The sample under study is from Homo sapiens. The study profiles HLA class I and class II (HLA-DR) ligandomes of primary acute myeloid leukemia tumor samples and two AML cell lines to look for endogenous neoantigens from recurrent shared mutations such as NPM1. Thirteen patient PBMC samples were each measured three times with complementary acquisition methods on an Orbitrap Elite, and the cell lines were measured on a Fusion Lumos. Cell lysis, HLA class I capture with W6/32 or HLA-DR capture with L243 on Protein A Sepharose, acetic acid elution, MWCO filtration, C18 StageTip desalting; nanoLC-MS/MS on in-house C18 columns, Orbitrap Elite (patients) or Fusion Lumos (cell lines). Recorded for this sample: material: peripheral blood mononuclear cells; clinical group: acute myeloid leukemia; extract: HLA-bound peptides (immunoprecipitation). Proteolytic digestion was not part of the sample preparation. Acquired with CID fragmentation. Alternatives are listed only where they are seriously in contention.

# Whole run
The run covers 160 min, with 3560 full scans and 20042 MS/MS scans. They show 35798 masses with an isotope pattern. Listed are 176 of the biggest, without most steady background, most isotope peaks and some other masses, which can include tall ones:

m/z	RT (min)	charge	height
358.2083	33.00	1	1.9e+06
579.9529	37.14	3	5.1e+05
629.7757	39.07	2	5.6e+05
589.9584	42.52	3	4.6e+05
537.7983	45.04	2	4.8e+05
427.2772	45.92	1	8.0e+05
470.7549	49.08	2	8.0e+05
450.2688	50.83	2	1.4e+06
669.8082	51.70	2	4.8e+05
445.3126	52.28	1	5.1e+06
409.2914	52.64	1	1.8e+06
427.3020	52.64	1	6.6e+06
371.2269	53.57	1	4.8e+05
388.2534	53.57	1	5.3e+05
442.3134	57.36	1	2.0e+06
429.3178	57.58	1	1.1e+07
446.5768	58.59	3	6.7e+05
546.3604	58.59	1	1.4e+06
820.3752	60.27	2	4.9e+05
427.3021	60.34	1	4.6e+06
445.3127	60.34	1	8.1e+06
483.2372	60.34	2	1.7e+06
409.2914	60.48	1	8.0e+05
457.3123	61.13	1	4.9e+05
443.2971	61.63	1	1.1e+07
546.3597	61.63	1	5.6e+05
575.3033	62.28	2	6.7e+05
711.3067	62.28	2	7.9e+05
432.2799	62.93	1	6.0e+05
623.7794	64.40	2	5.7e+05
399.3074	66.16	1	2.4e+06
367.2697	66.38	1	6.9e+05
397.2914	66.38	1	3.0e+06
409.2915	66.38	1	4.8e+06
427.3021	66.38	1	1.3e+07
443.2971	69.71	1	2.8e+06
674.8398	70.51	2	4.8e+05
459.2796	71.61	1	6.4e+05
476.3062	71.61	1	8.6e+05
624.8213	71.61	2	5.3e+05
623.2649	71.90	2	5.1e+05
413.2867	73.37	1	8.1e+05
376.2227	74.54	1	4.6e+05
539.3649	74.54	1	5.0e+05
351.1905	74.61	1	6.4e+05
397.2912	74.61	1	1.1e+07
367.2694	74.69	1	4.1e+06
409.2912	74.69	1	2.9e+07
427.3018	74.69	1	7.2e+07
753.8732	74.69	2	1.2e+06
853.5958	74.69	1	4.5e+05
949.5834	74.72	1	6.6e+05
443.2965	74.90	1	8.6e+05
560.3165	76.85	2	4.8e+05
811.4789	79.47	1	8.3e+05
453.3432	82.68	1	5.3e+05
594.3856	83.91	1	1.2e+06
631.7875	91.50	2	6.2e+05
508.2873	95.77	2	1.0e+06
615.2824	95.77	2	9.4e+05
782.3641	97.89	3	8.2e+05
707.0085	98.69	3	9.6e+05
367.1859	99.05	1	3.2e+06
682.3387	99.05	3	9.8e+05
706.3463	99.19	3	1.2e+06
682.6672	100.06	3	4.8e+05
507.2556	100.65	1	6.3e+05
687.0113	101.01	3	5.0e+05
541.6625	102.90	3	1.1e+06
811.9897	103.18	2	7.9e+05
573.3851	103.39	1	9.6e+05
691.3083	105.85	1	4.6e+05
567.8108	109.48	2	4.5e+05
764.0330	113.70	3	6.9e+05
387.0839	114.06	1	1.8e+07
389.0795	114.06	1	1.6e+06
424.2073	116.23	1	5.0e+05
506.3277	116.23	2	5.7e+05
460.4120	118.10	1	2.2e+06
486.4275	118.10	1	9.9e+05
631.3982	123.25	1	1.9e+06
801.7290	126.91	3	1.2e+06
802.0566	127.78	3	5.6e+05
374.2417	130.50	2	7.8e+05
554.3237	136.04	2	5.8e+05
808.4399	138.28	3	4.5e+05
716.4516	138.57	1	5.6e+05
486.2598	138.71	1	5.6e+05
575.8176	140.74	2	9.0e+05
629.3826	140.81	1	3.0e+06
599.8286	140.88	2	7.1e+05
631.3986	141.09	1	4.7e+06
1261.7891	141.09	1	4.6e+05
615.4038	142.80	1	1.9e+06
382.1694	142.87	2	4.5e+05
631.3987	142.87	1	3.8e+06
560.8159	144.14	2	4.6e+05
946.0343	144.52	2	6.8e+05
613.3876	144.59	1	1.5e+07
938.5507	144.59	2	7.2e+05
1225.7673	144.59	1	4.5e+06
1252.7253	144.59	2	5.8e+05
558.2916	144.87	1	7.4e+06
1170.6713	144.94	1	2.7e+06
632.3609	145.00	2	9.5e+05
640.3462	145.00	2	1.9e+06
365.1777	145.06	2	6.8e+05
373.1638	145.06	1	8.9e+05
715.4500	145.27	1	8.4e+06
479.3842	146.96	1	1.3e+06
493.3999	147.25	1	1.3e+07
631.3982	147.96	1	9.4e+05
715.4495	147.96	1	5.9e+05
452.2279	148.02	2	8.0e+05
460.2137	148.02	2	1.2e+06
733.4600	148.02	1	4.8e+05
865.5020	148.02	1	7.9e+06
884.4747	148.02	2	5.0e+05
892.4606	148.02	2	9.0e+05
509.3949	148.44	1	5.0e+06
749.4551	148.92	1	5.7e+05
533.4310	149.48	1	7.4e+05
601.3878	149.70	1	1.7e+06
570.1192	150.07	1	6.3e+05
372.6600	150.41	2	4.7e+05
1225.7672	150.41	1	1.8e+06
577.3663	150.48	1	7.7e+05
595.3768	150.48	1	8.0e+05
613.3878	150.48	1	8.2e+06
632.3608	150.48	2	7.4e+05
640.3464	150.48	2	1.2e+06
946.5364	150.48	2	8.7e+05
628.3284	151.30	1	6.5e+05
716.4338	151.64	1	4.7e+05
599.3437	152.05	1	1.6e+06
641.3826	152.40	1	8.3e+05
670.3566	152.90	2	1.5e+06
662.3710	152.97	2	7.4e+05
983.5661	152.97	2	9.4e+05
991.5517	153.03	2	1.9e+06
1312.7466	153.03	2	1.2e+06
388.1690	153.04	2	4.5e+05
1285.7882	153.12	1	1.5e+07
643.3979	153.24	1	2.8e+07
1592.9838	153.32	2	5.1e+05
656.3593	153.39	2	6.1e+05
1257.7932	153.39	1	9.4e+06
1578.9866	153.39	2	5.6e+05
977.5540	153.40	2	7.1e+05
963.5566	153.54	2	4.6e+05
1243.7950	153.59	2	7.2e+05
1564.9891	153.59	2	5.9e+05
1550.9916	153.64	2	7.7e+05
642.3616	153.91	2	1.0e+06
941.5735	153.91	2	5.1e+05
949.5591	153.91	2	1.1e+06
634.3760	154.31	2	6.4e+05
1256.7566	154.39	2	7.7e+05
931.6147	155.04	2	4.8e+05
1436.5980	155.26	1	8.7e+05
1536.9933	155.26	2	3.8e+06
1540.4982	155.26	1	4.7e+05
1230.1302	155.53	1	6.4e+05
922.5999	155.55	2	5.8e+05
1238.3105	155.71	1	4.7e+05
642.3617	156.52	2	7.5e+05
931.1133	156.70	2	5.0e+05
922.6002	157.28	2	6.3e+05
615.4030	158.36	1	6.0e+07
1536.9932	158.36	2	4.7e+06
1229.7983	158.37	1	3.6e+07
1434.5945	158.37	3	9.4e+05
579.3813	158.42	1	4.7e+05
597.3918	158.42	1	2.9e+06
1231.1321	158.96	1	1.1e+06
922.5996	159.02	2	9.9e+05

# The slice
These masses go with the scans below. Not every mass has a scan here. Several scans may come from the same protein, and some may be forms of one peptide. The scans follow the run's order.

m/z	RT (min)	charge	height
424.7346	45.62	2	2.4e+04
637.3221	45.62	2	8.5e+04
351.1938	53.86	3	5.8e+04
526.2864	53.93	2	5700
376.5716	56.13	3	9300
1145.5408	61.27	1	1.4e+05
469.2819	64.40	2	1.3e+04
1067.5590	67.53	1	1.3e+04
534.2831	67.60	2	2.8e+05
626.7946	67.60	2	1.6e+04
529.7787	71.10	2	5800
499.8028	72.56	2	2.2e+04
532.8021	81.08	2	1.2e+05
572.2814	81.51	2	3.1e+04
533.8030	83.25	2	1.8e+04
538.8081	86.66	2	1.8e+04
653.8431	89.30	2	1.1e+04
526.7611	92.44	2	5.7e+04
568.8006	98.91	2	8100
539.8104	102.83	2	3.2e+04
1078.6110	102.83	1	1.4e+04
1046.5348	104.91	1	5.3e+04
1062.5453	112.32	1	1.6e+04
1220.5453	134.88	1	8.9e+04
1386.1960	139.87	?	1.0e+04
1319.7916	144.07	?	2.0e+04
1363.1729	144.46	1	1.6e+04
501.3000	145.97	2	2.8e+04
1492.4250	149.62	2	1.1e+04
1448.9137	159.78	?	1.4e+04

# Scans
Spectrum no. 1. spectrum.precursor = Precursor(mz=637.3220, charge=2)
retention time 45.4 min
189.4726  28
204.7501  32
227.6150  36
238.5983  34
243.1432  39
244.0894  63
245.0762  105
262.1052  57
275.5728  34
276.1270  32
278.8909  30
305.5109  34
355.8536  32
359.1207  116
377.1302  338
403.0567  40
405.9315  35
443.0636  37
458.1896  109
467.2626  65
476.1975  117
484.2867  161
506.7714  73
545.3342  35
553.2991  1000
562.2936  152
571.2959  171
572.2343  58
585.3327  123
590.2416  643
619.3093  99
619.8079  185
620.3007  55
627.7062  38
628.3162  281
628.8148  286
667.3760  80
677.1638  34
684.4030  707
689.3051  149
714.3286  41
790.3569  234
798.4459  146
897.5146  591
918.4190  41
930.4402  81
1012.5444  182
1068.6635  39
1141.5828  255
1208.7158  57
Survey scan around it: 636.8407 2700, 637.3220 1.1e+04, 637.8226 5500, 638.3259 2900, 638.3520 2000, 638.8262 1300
Proposed peptide: KNLQTVNVDEN
Confidence: confident
Identified fragments:
* 243.1432 = b2
* 244.0894 = y2-H2O
* 245.0762 = y2-NH3
* 262.1052 = y2
* 359.1207 = y3-H2O
* 377.1302 = y3
* 458.1896 = y4-H2O
* 467.2626 = b4-NH3
* 476.1975 = y4
* 484.2867 = b4
* 506.7714 = b9++
* 562.2936 = b10-H2O++
* 571.2959 = b10++
* 572.2343 = y5-H2O
* 585.3327 = b5
* 590.2416 = y5
* 628.3162 = p-H2O++
* 628.8148 = p-NH3++
* 667.3760 = b6-NH3
* 684.4030 = b6
* 689.3051 = y6
* 790.3569 = y7
* 798.4459 = b7
* 897.5146 = b8
* 918.4190 = y8
* 1012.5444 = b9
* 1141.5828 = b10

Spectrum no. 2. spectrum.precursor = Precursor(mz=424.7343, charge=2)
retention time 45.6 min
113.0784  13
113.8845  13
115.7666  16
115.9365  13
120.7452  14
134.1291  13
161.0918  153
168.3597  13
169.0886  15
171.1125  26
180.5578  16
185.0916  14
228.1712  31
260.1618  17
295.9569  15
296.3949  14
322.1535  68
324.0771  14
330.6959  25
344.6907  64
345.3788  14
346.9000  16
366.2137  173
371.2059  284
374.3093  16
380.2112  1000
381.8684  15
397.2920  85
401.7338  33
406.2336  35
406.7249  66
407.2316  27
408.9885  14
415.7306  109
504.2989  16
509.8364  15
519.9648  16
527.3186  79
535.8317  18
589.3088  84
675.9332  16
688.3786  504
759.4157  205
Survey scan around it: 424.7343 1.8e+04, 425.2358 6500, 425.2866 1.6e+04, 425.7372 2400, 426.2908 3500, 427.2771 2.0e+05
Proposed peptide: SPHPGLVAA
Confidence: confident
Identified fragments:
* 161.0918 = y2
* 171.1125 = internal-GL
* 185.0916 = b2
* 260.1618 = y3
* 322.1535 = b3
* 344.6907 = b7++
* 371.2059 = b8-H2O++
* 380.2112 = b8++
* 415.7306 = p-H2O++
* 527.3186 = y6
* 589.3088 = b6
* 688.3786 = b7
* 759.4157 = b8

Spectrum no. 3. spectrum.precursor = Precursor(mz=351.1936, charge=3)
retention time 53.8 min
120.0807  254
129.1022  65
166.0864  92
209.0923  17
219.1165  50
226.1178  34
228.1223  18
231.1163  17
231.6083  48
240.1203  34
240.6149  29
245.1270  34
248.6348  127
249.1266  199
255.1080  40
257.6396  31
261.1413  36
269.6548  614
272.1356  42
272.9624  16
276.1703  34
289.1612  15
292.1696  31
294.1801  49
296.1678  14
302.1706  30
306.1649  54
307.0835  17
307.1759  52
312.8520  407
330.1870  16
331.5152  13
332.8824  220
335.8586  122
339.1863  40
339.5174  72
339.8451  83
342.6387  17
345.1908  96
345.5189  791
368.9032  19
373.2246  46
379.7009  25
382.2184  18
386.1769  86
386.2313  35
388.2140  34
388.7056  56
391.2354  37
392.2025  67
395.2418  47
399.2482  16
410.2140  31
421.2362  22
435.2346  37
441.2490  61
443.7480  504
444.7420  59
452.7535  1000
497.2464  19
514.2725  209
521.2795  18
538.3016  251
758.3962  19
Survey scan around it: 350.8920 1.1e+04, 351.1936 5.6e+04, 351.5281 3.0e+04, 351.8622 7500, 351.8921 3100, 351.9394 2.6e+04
Proposed peptide: DRNKPFKF
Confidence: confident
Identified fragments:
* 120.0807 = immonium F
* 166.0864 = y1
* 245.1270 = internal-PF
* 248.6348 = b4-H2O++
* 249.1266 = b4-NH3++
* 255.1080 = b2-NH3
* 257.6396 = b4++
* 261.1413 = y4-NH3++
* 269.6548 = y4++
* 272.1356 = b2
* 276.1703 = y2-H2O
* 294.1801 = y2
* 306.1649 = b5++
* 312.8520 = y7+++
* 345.1908 = p-H2O+++
* 345.5189 = p-NH3+++
* 373.2246 = internal-KPF
* 379.7009 = b6++
* 386.1769 = b3
* 399.2482 = internal-RNK
* 435.2346 = b7-NH3++
* 441.2490 = y3
* 443.7480 = b7++
* 497.2464 = b4-NH3
* 514.2725 = b4
* 521.2795 = y4-NH3
* 538.3016 = y4
* 758.3962 = b6

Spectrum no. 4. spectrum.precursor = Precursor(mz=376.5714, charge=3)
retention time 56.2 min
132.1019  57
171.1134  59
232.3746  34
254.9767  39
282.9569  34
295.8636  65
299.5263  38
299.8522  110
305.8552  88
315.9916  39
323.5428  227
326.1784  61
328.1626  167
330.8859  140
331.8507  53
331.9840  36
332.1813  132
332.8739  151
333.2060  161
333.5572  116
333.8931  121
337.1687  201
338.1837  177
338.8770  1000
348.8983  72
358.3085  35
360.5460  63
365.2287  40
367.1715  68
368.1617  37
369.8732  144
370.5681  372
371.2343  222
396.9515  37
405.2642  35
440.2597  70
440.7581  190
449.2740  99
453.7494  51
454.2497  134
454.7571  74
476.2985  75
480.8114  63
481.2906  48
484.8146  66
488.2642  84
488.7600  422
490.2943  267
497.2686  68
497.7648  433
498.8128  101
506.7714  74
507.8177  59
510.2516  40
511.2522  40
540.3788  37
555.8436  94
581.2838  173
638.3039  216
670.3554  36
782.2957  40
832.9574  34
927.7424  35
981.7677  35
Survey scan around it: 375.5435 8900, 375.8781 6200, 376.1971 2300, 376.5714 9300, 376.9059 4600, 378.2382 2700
Proposed peptide: unknown

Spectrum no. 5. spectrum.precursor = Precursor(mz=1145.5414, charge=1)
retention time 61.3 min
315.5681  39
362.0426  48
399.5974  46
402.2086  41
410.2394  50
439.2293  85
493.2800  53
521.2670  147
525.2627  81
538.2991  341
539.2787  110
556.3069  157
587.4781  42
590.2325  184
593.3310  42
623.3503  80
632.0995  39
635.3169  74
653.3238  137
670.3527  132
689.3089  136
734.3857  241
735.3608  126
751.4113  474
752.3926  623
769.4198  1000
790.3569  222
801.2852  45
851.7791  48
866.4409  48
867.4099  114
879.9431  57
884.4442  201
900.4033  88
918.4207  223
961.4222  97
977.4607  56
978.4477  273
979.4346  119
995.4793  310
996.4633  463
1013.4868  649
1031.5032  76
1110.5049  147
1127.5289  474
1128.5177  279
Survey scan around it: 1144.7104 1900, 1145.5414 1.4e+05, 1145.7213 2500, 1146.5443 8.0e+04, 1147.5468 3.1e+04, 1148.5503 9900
Compared with scan 1, the neutral mass is about 128.10 Da lighter. Shared peaks include that scan's y5, y6, y7 and y8. Shifted by that mass: that scan's b6 to 556.3069 (b5 here), b7 to 670.3527 (b6 here), b8 to 769.4198 (b7 here), b9 to 884.4442 (b8 here), b10 to 1013.4868 (b9 here).
Proposed peptide: NLQTVNVDEN
Confidence: confident
Identified fragments:
* 538.2991 = b5-H2O
* 539.2787 = b5-NH3
* 556.3069 = b5
* 590.2325 = y5
* 653.3238 = b6-NH3
* 670.3527 = b6
* 689.3089 = y6
* 751.4113 = b7-H2O
* 752.3926 = b7-NH3
* 769.4198 = b7
* 790.3569 = y7
* 866.4409 = b8-H2O
* 867.4099 = b8-NH3
* 884.4442 = b8
* 900.4033 = y8-H2O
* 918.4207 = y8
* 995.4793 = b9-H2O
* 996.4633 = b9-NH3
* 1013.4868 = b9
* 1031.5032 = y9
* 1127.5289 = p-H2O
* 1128.5177 = p-NH3

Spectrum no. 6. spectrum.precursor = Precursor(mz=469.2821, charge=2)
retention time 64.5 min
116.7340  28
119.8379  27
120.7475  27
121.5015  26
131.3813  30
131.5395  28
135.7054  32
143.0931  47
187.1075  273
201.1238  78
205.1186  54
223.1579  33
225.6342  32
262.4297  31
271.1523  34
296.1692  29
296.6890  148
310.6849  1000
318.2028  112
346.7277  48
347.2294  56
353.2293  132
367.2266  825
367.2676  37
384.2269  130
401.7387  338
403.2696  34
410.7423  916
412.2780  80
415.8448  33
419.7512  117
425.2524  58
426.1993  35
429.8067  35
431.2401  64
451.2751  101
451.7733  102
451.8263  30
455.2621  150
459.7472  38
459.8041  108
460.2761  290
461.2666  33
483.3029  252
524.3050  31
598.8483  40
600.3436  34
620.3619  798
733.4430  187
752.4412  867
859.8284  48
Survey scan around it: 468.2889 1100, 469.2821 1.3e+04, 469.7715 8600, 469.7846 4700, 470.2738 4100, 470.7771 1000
Proposed peptide: NRIVHISV
Confidence: confident
Identified fragments:
* 187.1075 = y2-H2O
* 201.1238 = internal-IS
* 205.1186 = y2
* 271.1523 = b2
* 310.6849 = b5++
* 318.2028 = y3
* 367.2266 = b6++
* 401.7387 = b7-H2O++
* 410.7423 = b7++
* 455.2621 = y4
* 460.2761 = p-H2O++
* 483.3029 = b4
* 620.3619 = b5
* 733.4430 = b6

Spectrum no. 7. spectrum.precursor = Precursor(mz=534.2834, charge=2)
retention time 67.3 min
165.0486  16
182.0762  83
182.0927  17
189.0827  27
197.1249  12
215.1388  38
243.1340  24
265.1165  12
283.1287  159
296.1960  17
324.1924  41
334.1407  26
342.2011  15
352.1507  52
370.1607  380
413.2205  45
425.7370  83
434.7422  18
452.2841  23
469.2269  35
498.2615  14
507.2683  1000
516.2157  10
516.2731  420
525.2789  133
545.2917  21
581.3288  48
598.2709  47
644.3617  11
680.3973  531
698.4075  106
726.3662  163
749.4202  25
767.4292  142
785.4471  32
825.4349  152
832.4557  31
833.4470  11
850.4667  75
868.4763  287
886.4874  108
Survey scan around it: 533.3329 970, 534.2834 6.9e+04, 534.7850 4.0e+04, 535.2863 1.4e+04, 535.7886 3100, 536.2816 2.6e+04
Proposed peptide: EIVKEVSTY
Confidence: confident
Identified fragments:
* 215.1388 = a2
* 243.1340 = b2
* 265.1165 = y2-H2O
* 283.1287 = y2
* 324.1924 = b3-H2O
* 342.2011 = b3
* 352.1507 = y3-H2O
* 370.1607 = y3
* 413.2205 = y7++
* 434.7422 = b8-H2O++
* 452.2841 = b4-H2O
* 469.2269 = y4
* 525.2789 = p-H2O++
* 581.3288 = b5-H2O
* 598.2709 = y5
* 680.3973 = b6-H2O
* 698.4075 = b6
* 726.3662 = y6
* 767.4292 = b7-H2O
* 785.4471 = b7
* 825.4349 = y7
* 868.4763 = b8-H2O
* 886.4874 = b8

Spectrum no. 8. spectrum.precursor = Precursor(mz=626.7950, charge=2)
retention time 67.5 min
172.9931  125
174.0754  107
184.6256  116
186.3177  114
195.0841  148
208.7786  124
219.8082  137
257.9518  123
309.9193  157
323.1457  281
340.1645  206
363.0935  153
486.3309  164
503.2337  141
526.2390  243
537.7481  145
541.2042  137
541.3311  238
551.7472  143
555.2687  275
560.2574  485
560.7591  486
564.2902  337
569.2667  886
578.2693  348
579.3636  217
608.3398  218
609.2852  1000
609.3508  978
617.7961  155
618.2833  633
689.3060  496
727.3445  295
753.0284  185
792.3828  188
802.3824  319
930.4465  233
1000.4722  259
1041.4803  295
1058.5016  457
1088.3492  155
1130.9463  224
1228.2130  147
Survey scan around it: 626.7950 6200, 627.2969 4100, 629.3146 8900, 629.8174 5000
Proposed peptide: GHQQLYWSHP
Confidence: confident
Identified fragments:
* 195.0841 = b2
* 323.1457 = b3
* 340.1645 = y3
* 526.2390 = y4
* 560.2574 = b9-H2O++
* 560.7591 = b9-NH3++
* 564.2902 = b5
* 569.2667 = b9++
* 617.7961 = p-H2O++
* 618.2833 = p-NH3++
* 689.3060 = y5
* 727.3445 = b6
* 802.3824 = y6
* 930.4465 = y7
* 1000.4722 = b8
* 1041.4803 = y8-NH3
* 1058.5016 = y8

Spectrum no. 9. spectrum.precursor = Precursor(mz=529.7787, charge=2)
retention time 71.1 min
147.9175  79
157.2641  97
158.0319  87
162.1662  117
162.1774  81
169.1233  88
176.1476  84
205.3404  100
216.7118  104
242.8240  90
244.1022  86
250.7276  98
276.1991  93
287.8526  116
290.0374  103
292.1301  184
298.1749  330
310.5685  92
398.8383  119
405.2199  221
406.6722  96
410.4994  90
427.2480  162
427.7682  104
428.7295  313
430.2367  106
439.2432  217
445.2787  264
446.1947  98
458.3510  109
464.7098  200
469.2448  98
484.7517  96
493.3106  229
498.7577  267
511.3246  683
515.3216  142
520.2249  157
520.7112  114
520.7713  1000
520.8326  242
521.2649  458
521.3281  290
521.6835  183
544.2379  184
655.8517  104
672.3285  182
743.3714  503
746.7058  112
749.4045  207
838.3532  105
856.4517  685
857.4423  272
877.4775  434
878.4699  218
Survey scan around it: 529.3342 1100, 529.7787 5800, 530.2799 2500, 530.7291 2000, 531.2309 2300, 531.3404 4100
Proposed peptide: TTIAKYAQY
Confidence: confident
Identified fragments:
* 292.1301 = y2-H2O
* 298.1749 = b3-H2O
* 428.7295 = y7++
* 430.2367 = b8-H2O++
* 439.2432 = b8++
* 515.3216 = b5
* 520.7713 = p-H2O++
* 521.2649 = p-NH3++
* 544.2379 = y4
* 672.3285 = y5
* 743.3714 = y6
* 749.4045 = b7
* 856.4517 = y7
* 877.4775 = b8

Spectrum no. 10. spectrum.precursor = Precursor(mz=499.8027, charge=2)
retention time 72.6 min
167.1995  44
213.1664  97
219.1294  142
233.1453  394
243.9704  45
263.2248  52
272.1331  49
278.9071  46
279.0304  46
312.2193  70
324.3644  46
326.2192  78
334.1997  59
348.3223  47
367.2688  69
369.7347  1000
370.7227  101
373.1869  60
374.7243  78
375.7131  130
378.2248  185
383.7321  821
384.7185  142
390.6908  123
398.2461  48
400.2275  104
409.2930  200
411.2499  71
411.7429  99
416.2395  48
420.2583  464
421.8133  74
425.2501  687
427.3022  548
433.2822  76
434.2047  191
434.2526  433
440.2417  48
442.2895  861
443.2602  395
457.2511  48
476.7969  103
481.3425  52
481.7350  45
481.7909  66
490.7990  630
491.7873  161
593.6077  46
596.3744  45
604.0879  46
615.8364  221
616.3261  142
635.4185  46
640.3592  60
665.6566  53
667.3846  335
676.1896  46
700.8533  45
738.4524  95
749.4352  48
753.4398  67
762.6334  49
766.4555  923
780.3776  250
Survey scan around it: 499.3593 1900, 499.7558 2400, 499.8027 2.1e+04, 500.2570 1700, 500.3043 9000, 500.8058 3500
Proposed peptide: DRKGPLVTL
Confidence: confident
Identified fragments:
* 233.1453 = y2
* 272.1331 = b2
* 334.1997 = b6++
* 374.7243 = b7-H2O++
* 383.7321 = b7++
* 400.2275 = b3
* 425.2501 = b8-H2O++
* 433.2822 = y8-H2O++
* 434.2526 = b8++
* 442.2895 = y8++
* 457.2511 = b4
* 490.7990 = p-H2O++
* 667.3846 = b6
* 749.4352 = b7-NH3
* 766.4555 = b7

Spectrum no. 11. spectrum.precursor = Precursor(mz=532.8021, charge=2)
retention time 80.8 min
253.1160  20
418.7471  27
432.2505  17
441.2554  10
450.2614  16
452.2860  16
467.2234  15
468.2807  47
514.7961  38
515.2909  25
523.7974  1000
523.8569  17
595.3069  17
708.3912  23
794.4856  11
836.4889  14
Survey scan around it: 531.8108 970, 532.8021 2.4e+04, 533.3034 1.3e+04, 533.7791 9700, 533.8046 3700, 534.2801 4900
Proposed peptide: EVKLKVDSF
Confidence: confident
Identified fragments:
* 253.1160 = y2
* 418.7471 = y7++
* 441.2554 = b8-H2O++
* 450.2614 = b8++
* 452.2860 = b4-H2O
* 468.2807 = y8++
* 523.7974 = p-H2O++
* 595.3069 = y5
* 708.3912 = y6
* 836.4889 = y7

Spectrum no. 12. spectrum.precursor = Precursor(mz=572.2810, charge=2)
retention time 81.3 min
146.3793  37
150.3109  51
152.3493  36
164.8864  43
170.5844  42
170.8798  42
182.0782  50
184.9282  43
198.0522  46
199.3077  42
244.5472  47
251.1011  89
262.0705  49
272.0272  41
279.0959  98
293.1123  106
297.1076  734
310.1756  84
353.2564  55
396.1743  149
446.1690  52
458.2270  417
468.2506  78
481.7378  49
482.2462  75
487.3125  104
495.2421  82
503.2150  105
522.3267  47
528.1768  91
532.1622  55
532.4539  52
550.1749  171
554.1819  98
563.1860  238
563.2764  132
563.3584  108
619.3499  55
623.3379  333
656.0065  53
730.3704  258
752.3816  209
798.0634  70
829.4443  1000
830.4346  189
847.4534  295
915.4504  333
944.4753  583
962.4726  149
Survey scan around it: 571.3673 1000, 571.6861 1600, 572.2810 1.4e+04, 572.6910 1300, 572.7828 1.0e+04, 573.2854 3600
Proposed peptide: EVYEKVVDY
Confidence: confident
Identified fragments:
* 182.0782 = y1
* 279.0959 = y2-H2O
* 293.1123 = internal-YE
* 297.1076 = y2
* 396.1743 = y3
* 458.2270 = y7++
* 481.7378 = b8++
* 495.2421 = y4
* 503.2150 = b4-H2O
* 563.2764 = p-H2O++
* 623.3379 = y5
* 730.3704 = b6-H2O
* 752.3816 = y6
* 829.4443 = b7-H2O
* 830.4346 = b7-NH3
* 847.4534 = b7
* 915.4504 = y7
* 944.4753 = b8-H2O
* 962.4726 = b8

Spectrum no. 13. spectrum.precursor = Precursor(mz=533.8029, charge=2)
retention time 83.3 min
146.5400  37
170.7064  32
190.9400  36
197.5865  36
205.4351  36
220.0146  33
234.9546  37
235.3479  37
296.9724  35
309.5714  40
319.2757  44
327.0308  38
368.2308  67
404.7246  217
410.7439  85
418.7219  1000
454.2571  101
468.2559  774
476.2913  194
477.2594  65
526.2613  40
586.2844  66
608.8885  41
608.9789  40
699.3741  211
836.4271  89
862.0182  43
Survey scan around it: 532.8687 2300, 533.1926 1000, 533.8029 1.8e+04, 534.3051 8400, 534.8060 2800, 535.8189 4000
Proposed peptide: DRQSVLHVL
Confidence: confident
Identified fragments:
* 368.2308 = y3
* 418.7219 = b7++
* 468.2559 = b8++
* 476.2913 = y8++
* 586.2844 = b5
* 699.3741 = b6
* 836.4271 = b7

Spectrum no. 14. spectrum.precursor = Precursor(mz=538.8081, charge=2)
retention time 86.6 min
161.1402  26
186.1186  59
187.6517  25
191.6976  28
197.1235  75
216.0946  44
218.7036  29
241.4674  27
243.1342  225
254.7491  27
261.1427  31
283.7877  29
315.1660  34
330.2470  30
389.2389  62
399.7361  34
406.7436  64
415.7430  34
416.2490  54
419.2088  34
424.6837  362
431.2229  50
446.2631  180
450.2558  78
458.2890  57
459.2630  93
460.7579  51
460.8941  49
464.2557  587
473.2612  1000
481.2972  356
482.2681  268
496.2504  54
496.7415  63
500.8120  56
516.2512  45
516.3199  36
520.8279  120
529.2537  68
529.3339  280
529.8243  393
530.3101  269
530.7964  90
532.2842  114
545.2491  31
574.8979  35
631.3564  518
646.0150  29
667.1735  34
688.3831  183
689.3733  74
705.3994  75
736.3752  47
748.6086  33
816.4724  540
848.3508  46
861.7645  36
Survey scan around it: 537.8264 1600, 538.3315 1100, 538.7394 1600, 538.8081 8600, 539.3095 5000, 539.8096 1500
Proposed peptide: DRFLVGKEL
Confidence: confident
Identified fragments:
* 243.1342 = y2-H2O
* 261.1427 = y2
* 315.1660 = internal-GKE
* 389.2389 = y3
* 399.7361 = b7-H2O++
* 419.2088 = b3
* 446.2631 = y4
* 464.2557 = b8-H2O++
* 473.2612 = b8++
* 481.2972 = y8++
* 532.2842 = b4
* 631.3564 = b5
* 688.3831 = b6
* 816.4724 = b7

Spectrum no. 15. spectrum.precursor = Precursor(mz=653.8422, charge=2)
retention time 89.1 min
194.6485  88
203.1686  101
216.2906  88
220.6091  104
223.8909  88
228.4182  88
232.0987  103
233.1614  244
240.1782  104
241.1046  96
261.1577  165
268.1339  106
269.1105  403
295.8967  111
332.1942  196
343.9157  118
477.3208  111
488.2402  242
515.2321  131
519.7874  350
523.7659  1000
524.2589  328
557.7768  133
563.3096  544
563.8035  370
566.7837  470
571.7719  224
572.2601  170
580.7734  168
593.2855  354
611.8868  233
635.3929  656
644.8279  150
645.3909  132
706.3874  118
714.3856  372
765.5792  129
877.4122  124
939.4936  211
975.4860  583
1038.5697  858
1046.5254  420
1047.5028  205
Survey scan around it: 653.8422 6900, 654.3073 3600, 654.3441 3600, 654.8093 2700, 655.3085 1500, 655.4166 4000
Proposed peptide: FIAPREPGAVSY
Confidence: confident
Identified fragments:
* 233.1614 = a2
* 261.1577 = b2
* 269.1105 = y2
* 332.1942 = b3
* 488.2402 = y9++
* 519.7874 = b10++
* 523.7659 = y10++
* 563.3096 = b11++
* 593.2855 = y6
* 644.8279 = p-H2O++
* 714.3856 = b6
* 939.4936 = b9
* 975.4860 = y9
* 1038.5697 = b10
* 1046.5254 = y10

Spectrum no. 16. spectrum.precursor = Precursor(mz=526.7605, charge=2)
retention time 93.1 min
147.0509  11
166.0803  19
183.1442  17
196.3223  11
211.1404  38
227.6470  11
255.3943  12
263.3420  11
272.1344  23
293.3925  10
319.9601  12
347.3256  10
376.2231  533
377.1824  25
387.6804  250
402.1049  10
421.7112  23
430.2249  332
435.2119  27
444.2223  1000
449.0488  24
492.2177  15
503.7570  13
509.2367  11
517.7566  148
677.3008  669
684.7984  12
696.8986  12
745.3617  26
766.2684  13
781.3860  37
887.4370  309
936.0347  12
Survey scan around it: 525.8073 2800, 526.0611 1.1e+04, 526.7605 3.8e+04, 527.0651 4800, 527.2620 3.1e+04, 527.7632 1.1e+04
Proposed peptide: DRYGGQPLF
Confidence: confident
Identified fragments:
* 272.1344 = b2
* 376.2231 = y3
* 387.6804 = b7++
* 444.2223 = b8++
* 492.2177 = b4
* 517.7566 = p-H2O++
* 677.3008 = b6
* 781.3860 = y7
* 887.4370 = b8

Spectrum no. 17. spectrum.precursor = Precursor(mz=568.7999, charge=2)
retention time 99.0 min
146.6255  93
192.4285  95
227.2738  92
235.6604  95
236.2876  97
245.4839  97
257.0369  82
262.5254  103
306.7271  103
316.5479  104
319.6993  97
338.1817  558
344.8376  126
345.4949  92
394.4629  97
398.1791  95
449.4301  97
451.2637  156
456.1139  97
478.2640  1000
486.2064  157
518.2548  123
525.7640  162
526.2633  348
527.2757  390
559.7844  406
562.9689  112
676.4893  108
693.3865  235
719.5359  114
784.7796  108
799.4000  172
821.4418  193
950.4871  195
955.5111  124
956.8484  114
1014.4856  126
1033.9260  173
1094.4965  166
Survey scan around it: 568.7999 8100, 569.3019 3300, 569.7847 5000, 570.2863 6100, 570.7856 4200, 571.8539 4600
Proposed peptide: VSEQELLRY
Confidence: confident
Identified fragments:
* 338.1817 = y2
* 451.2637 = y3
* 478.2640 = b8++
* 559.7844 = p-H2O++
* 693.3865 = y5
* 799.4000 = b7
* 821.4418 = y6
* 950.4871 = y7
* 955.5111 = b8

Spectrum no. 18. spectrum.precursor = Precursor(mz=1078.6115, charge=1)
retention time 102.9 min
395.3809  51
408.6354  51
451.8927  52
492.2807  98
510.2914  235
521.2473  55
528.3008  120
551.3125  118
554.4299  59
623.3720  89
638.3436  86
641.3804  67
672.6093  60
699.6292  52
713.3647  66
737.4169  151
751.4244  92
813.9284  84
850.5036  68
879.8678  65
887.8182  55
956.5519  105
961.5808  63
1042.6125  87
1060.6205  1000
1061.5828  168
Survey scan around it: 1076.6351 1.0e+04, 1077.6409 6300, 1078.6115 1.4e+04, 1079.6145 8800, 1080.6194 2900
Proposed peptide: EVISVLQKY
Confidence: confident
Identified fragments:
* 510.2914 = b5-H2O
* 528.3008 = b5
* 551.3125 = y4
* 623.3720 = b6-H2O
* 641.3804 = b6
* 737.4169 = y6
* 751.4244 = b7-H2O
* 850.5036 = y7
* 1060.6205 = p-H2O
* 1061.5828 = p-NH3

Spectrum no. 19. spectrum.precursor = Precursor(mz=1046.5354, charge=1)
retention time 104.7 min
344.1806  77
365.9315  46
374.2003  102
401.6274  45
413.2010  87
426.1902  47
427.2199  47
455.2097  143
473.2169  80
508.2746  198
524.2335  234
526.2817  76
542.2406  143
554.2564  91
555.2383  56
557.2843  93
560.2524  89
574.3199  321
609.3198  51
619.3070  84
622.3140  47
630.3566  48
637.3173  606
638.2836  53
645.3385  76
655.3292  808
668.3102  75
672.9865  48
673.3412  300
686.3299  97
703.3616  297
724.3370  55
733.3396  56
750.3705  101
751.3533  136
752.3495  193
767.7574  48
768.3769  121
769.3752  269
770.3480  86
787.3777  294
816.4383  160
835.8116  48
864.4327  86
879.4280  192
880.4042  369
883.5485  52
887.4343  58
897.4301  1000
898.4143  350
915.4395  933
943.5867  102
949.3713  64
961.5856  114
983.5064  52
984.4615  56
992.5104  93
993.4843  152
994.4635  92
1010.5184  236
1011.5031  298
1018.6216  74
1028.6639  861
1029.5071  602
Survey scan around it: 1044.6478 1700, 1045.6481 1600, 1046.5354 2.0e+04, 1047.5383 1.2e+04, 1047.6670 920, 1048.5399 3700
Proposed peptide: ETIESINQL
Confidence: confident
Identified fragments:
* 344.1806 = b3
* 374.2003 = y3
* 455.2097 = b4-H2O
* 473.2169 = b4
* 542.2406 = b5-H2O
* 557.2843 = y5-NH3
* 560.2524 = b5
* 574.3199 = y5
* 645.3385 = a6
* 655.3292 = b6-H2O
* 673.3412 = b6
* 686.3299 = y6-NH3
* 703.3616 = y6
* 769.3752 = b7-H2O
* 770.3480 = b7-NH3
* 787.3777 = b7
* 816.4383 = y7
* 897.4301 = b8-H2O
* 898.4143 = b8-NH3
* 915.4395 = b8
* 1029.5071 = p-NH3

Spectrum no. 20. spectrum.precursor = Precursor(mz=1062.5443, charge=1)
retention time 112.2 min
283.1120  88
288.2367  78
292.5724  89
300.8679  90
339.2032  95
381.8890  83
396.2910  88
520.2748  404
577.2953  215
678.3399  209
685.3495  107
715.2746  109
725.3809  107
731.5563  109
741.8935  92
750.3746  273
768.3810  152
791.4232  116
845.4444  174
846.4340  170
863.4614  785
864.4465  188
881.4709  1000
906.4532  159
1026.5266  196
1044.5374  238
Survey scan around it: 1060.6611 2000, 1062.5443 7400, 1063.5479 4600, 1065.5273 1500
Proposed peptide: GVDLTGPQLY
Confidence: confident
Identified fragments:
* 339.2032 = internal-PQL
* 520.2748 = y4
* 577.2953 = y5
* 678.3399 = y6
* 750.3746 = b8-H2O
* 768.3810 = b8
* 791.4232 = y7
* 863.4614 = b9-H2O
* 864.4465 = b9-NH3
* 881.4709 = b9
* 906.4532 = y8
* 1044.5374 = p-H2O

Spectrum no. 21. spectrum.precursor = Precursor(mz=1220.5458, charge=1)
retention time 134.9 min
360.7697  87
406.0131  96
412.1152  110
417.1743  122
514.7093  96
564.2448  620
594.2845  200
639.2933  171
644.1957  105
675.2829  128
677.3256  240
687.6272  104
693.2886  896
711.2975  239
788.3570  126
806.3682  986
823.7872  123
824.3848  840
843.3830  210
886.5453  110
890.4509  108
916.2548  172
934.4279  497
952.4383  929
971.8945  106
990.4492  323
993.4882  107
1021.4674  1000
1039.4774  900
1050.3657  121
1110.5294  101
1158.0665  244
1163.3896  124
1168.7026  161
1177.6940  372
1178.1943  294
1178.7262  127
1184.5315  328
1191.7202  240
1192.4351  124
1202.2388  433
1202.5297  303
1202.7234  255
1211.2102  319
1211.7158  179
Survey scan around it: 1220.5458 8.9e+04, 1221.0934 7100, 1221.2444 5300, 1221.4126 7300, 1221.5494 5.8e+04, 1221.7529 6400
Proposed peptide: ETFGFEIQSY
Confidence: confident
Identified fragments:
* 564.2448 = b5-H2O
* 639.2933 = y5
* 693.2886 = b6-H2O
* 711.2975 = b6
* 806.3682 = b7-H2O
* 824.3848 = b7
* 843.3830 = y7
* 934.4279 = b8-H2O
* 952.4383 = b8
* 990.4492 = y8
* 1021.4674 = b9-H2O
* 1039.4774 = b9
* 1202.5297 = p-H2O

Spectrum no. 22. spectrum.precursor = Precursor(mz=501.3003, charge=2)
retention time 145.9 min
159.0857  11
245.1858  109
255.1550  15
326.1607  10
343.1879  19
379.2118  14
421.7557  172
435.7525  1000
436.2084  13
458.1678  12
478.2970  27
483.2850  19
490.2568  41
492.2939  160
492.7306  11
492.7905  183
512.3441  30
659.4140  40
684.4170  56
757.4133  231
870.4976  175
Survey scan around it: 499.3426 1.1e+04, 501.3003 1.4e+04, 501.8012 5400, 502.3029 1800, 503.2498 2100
Proposed peptide: WRFPGLLL
Confidence: confident
Identified fragments:
* 245.1858 = y2
* 326.1607 = b2-NH3
* 343.1879 = b2
* 379.2118 = b6++
* 435.7525 = b7++
* 490.2568 = b3
* 492.2939 = p-H2O++
* 492.7905 = p-NH3++
* 512.3441 = y5
* 659.4140 = y6
* 757.4133 = b6
* 870.4976 = b7

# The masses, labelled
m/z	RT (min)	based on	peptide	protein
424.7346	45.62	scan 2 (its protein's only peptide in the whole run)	SPHPGLVAA	EP300 (rests on one peptide)
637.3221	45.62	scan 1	KNLQTVNVDEN	RPL31
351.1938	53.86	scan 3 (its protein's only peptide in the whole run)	DRNKPFKF	FKBP1A (or a close relative) (rests on one peptide)
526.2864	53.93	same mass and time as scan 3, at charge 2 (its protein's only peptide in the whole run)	DRNKPFKF	FKBP1A (or a close relative) (rests on one peptide)
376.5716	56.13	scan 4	unknown	-
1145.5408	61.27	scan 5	NLQTVNVDEN	RPL31
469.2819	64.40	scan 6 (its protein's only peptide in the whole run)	NRIVHISV	UBR3 (rests on one peptide)
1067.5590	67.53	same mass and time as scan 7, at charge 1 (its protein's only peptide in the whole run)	EIVKEVSTY	EEF1A1 (or a close relative) (rests on one peptide)
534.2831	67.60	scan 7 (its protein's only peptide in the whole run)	EIVKEVSTY	EEF1A1 (or a close relative) (rests on one peptide)
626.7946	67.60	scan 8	GHQQLYWSHP	RPS29
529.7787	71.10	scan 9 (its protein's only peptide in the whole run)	TTIAKYAQY	KDM6A (or a close relative) (rests on one peptide)
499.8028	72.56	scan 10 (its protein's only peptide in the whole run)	DRKGPLVTL	RPUSD3 (rests on one peptide)
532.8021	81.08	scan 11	EVKLKVDSF	PSME3
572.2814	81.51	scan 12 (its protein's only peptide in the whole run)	EVYEKVVDY	ZNF292 (rests on one peptide)
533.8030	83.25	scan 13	DRQSVLHVL	ZNFX1
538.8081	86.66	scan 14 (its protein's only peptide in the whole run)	DRFLVGKEL	BAHCC1 (rests on one peptide)
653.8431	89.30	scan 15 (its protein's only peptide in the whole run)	FIAPREPGAVSY	NCSTN (rests on one peptide)
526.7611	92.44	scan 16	DRYGGQPLF	HNRNPUL2
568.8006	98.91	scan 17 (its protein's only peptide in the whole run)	VSEQELLRY	PEX6 (rests on one peptide)
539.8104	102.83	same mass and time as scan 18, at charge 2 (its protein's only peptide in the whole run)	EVISVLQKY	BLM (rests on one peptide)
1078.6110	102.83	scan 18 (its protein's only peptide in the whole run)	EVISVLQKY	BLM (rests on one peptide)
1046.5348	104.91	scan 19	ETIESINQL	SMARCD2 (or a close relative)
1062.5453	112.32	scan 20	GVDLTGPQLY	PSMB10
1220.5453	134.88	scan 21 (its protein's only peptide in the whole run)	ETFGFEIQSY	CYTIP (rests on one peptide)
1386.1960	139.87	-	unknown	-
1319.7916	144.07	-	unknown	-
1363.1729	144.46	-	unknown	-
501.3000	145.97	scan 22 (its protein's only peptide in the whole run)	WRFPGLLL	CD46 (rests on one peptide)
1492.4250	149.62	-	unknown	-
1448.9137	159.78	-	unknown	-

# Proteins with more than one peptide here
- Scans 1 and 5: 2 peptides of Large ribosomal subunit protein eL31 (RPL31, P62899). These scans cover residues 115-125 of its 125 residues.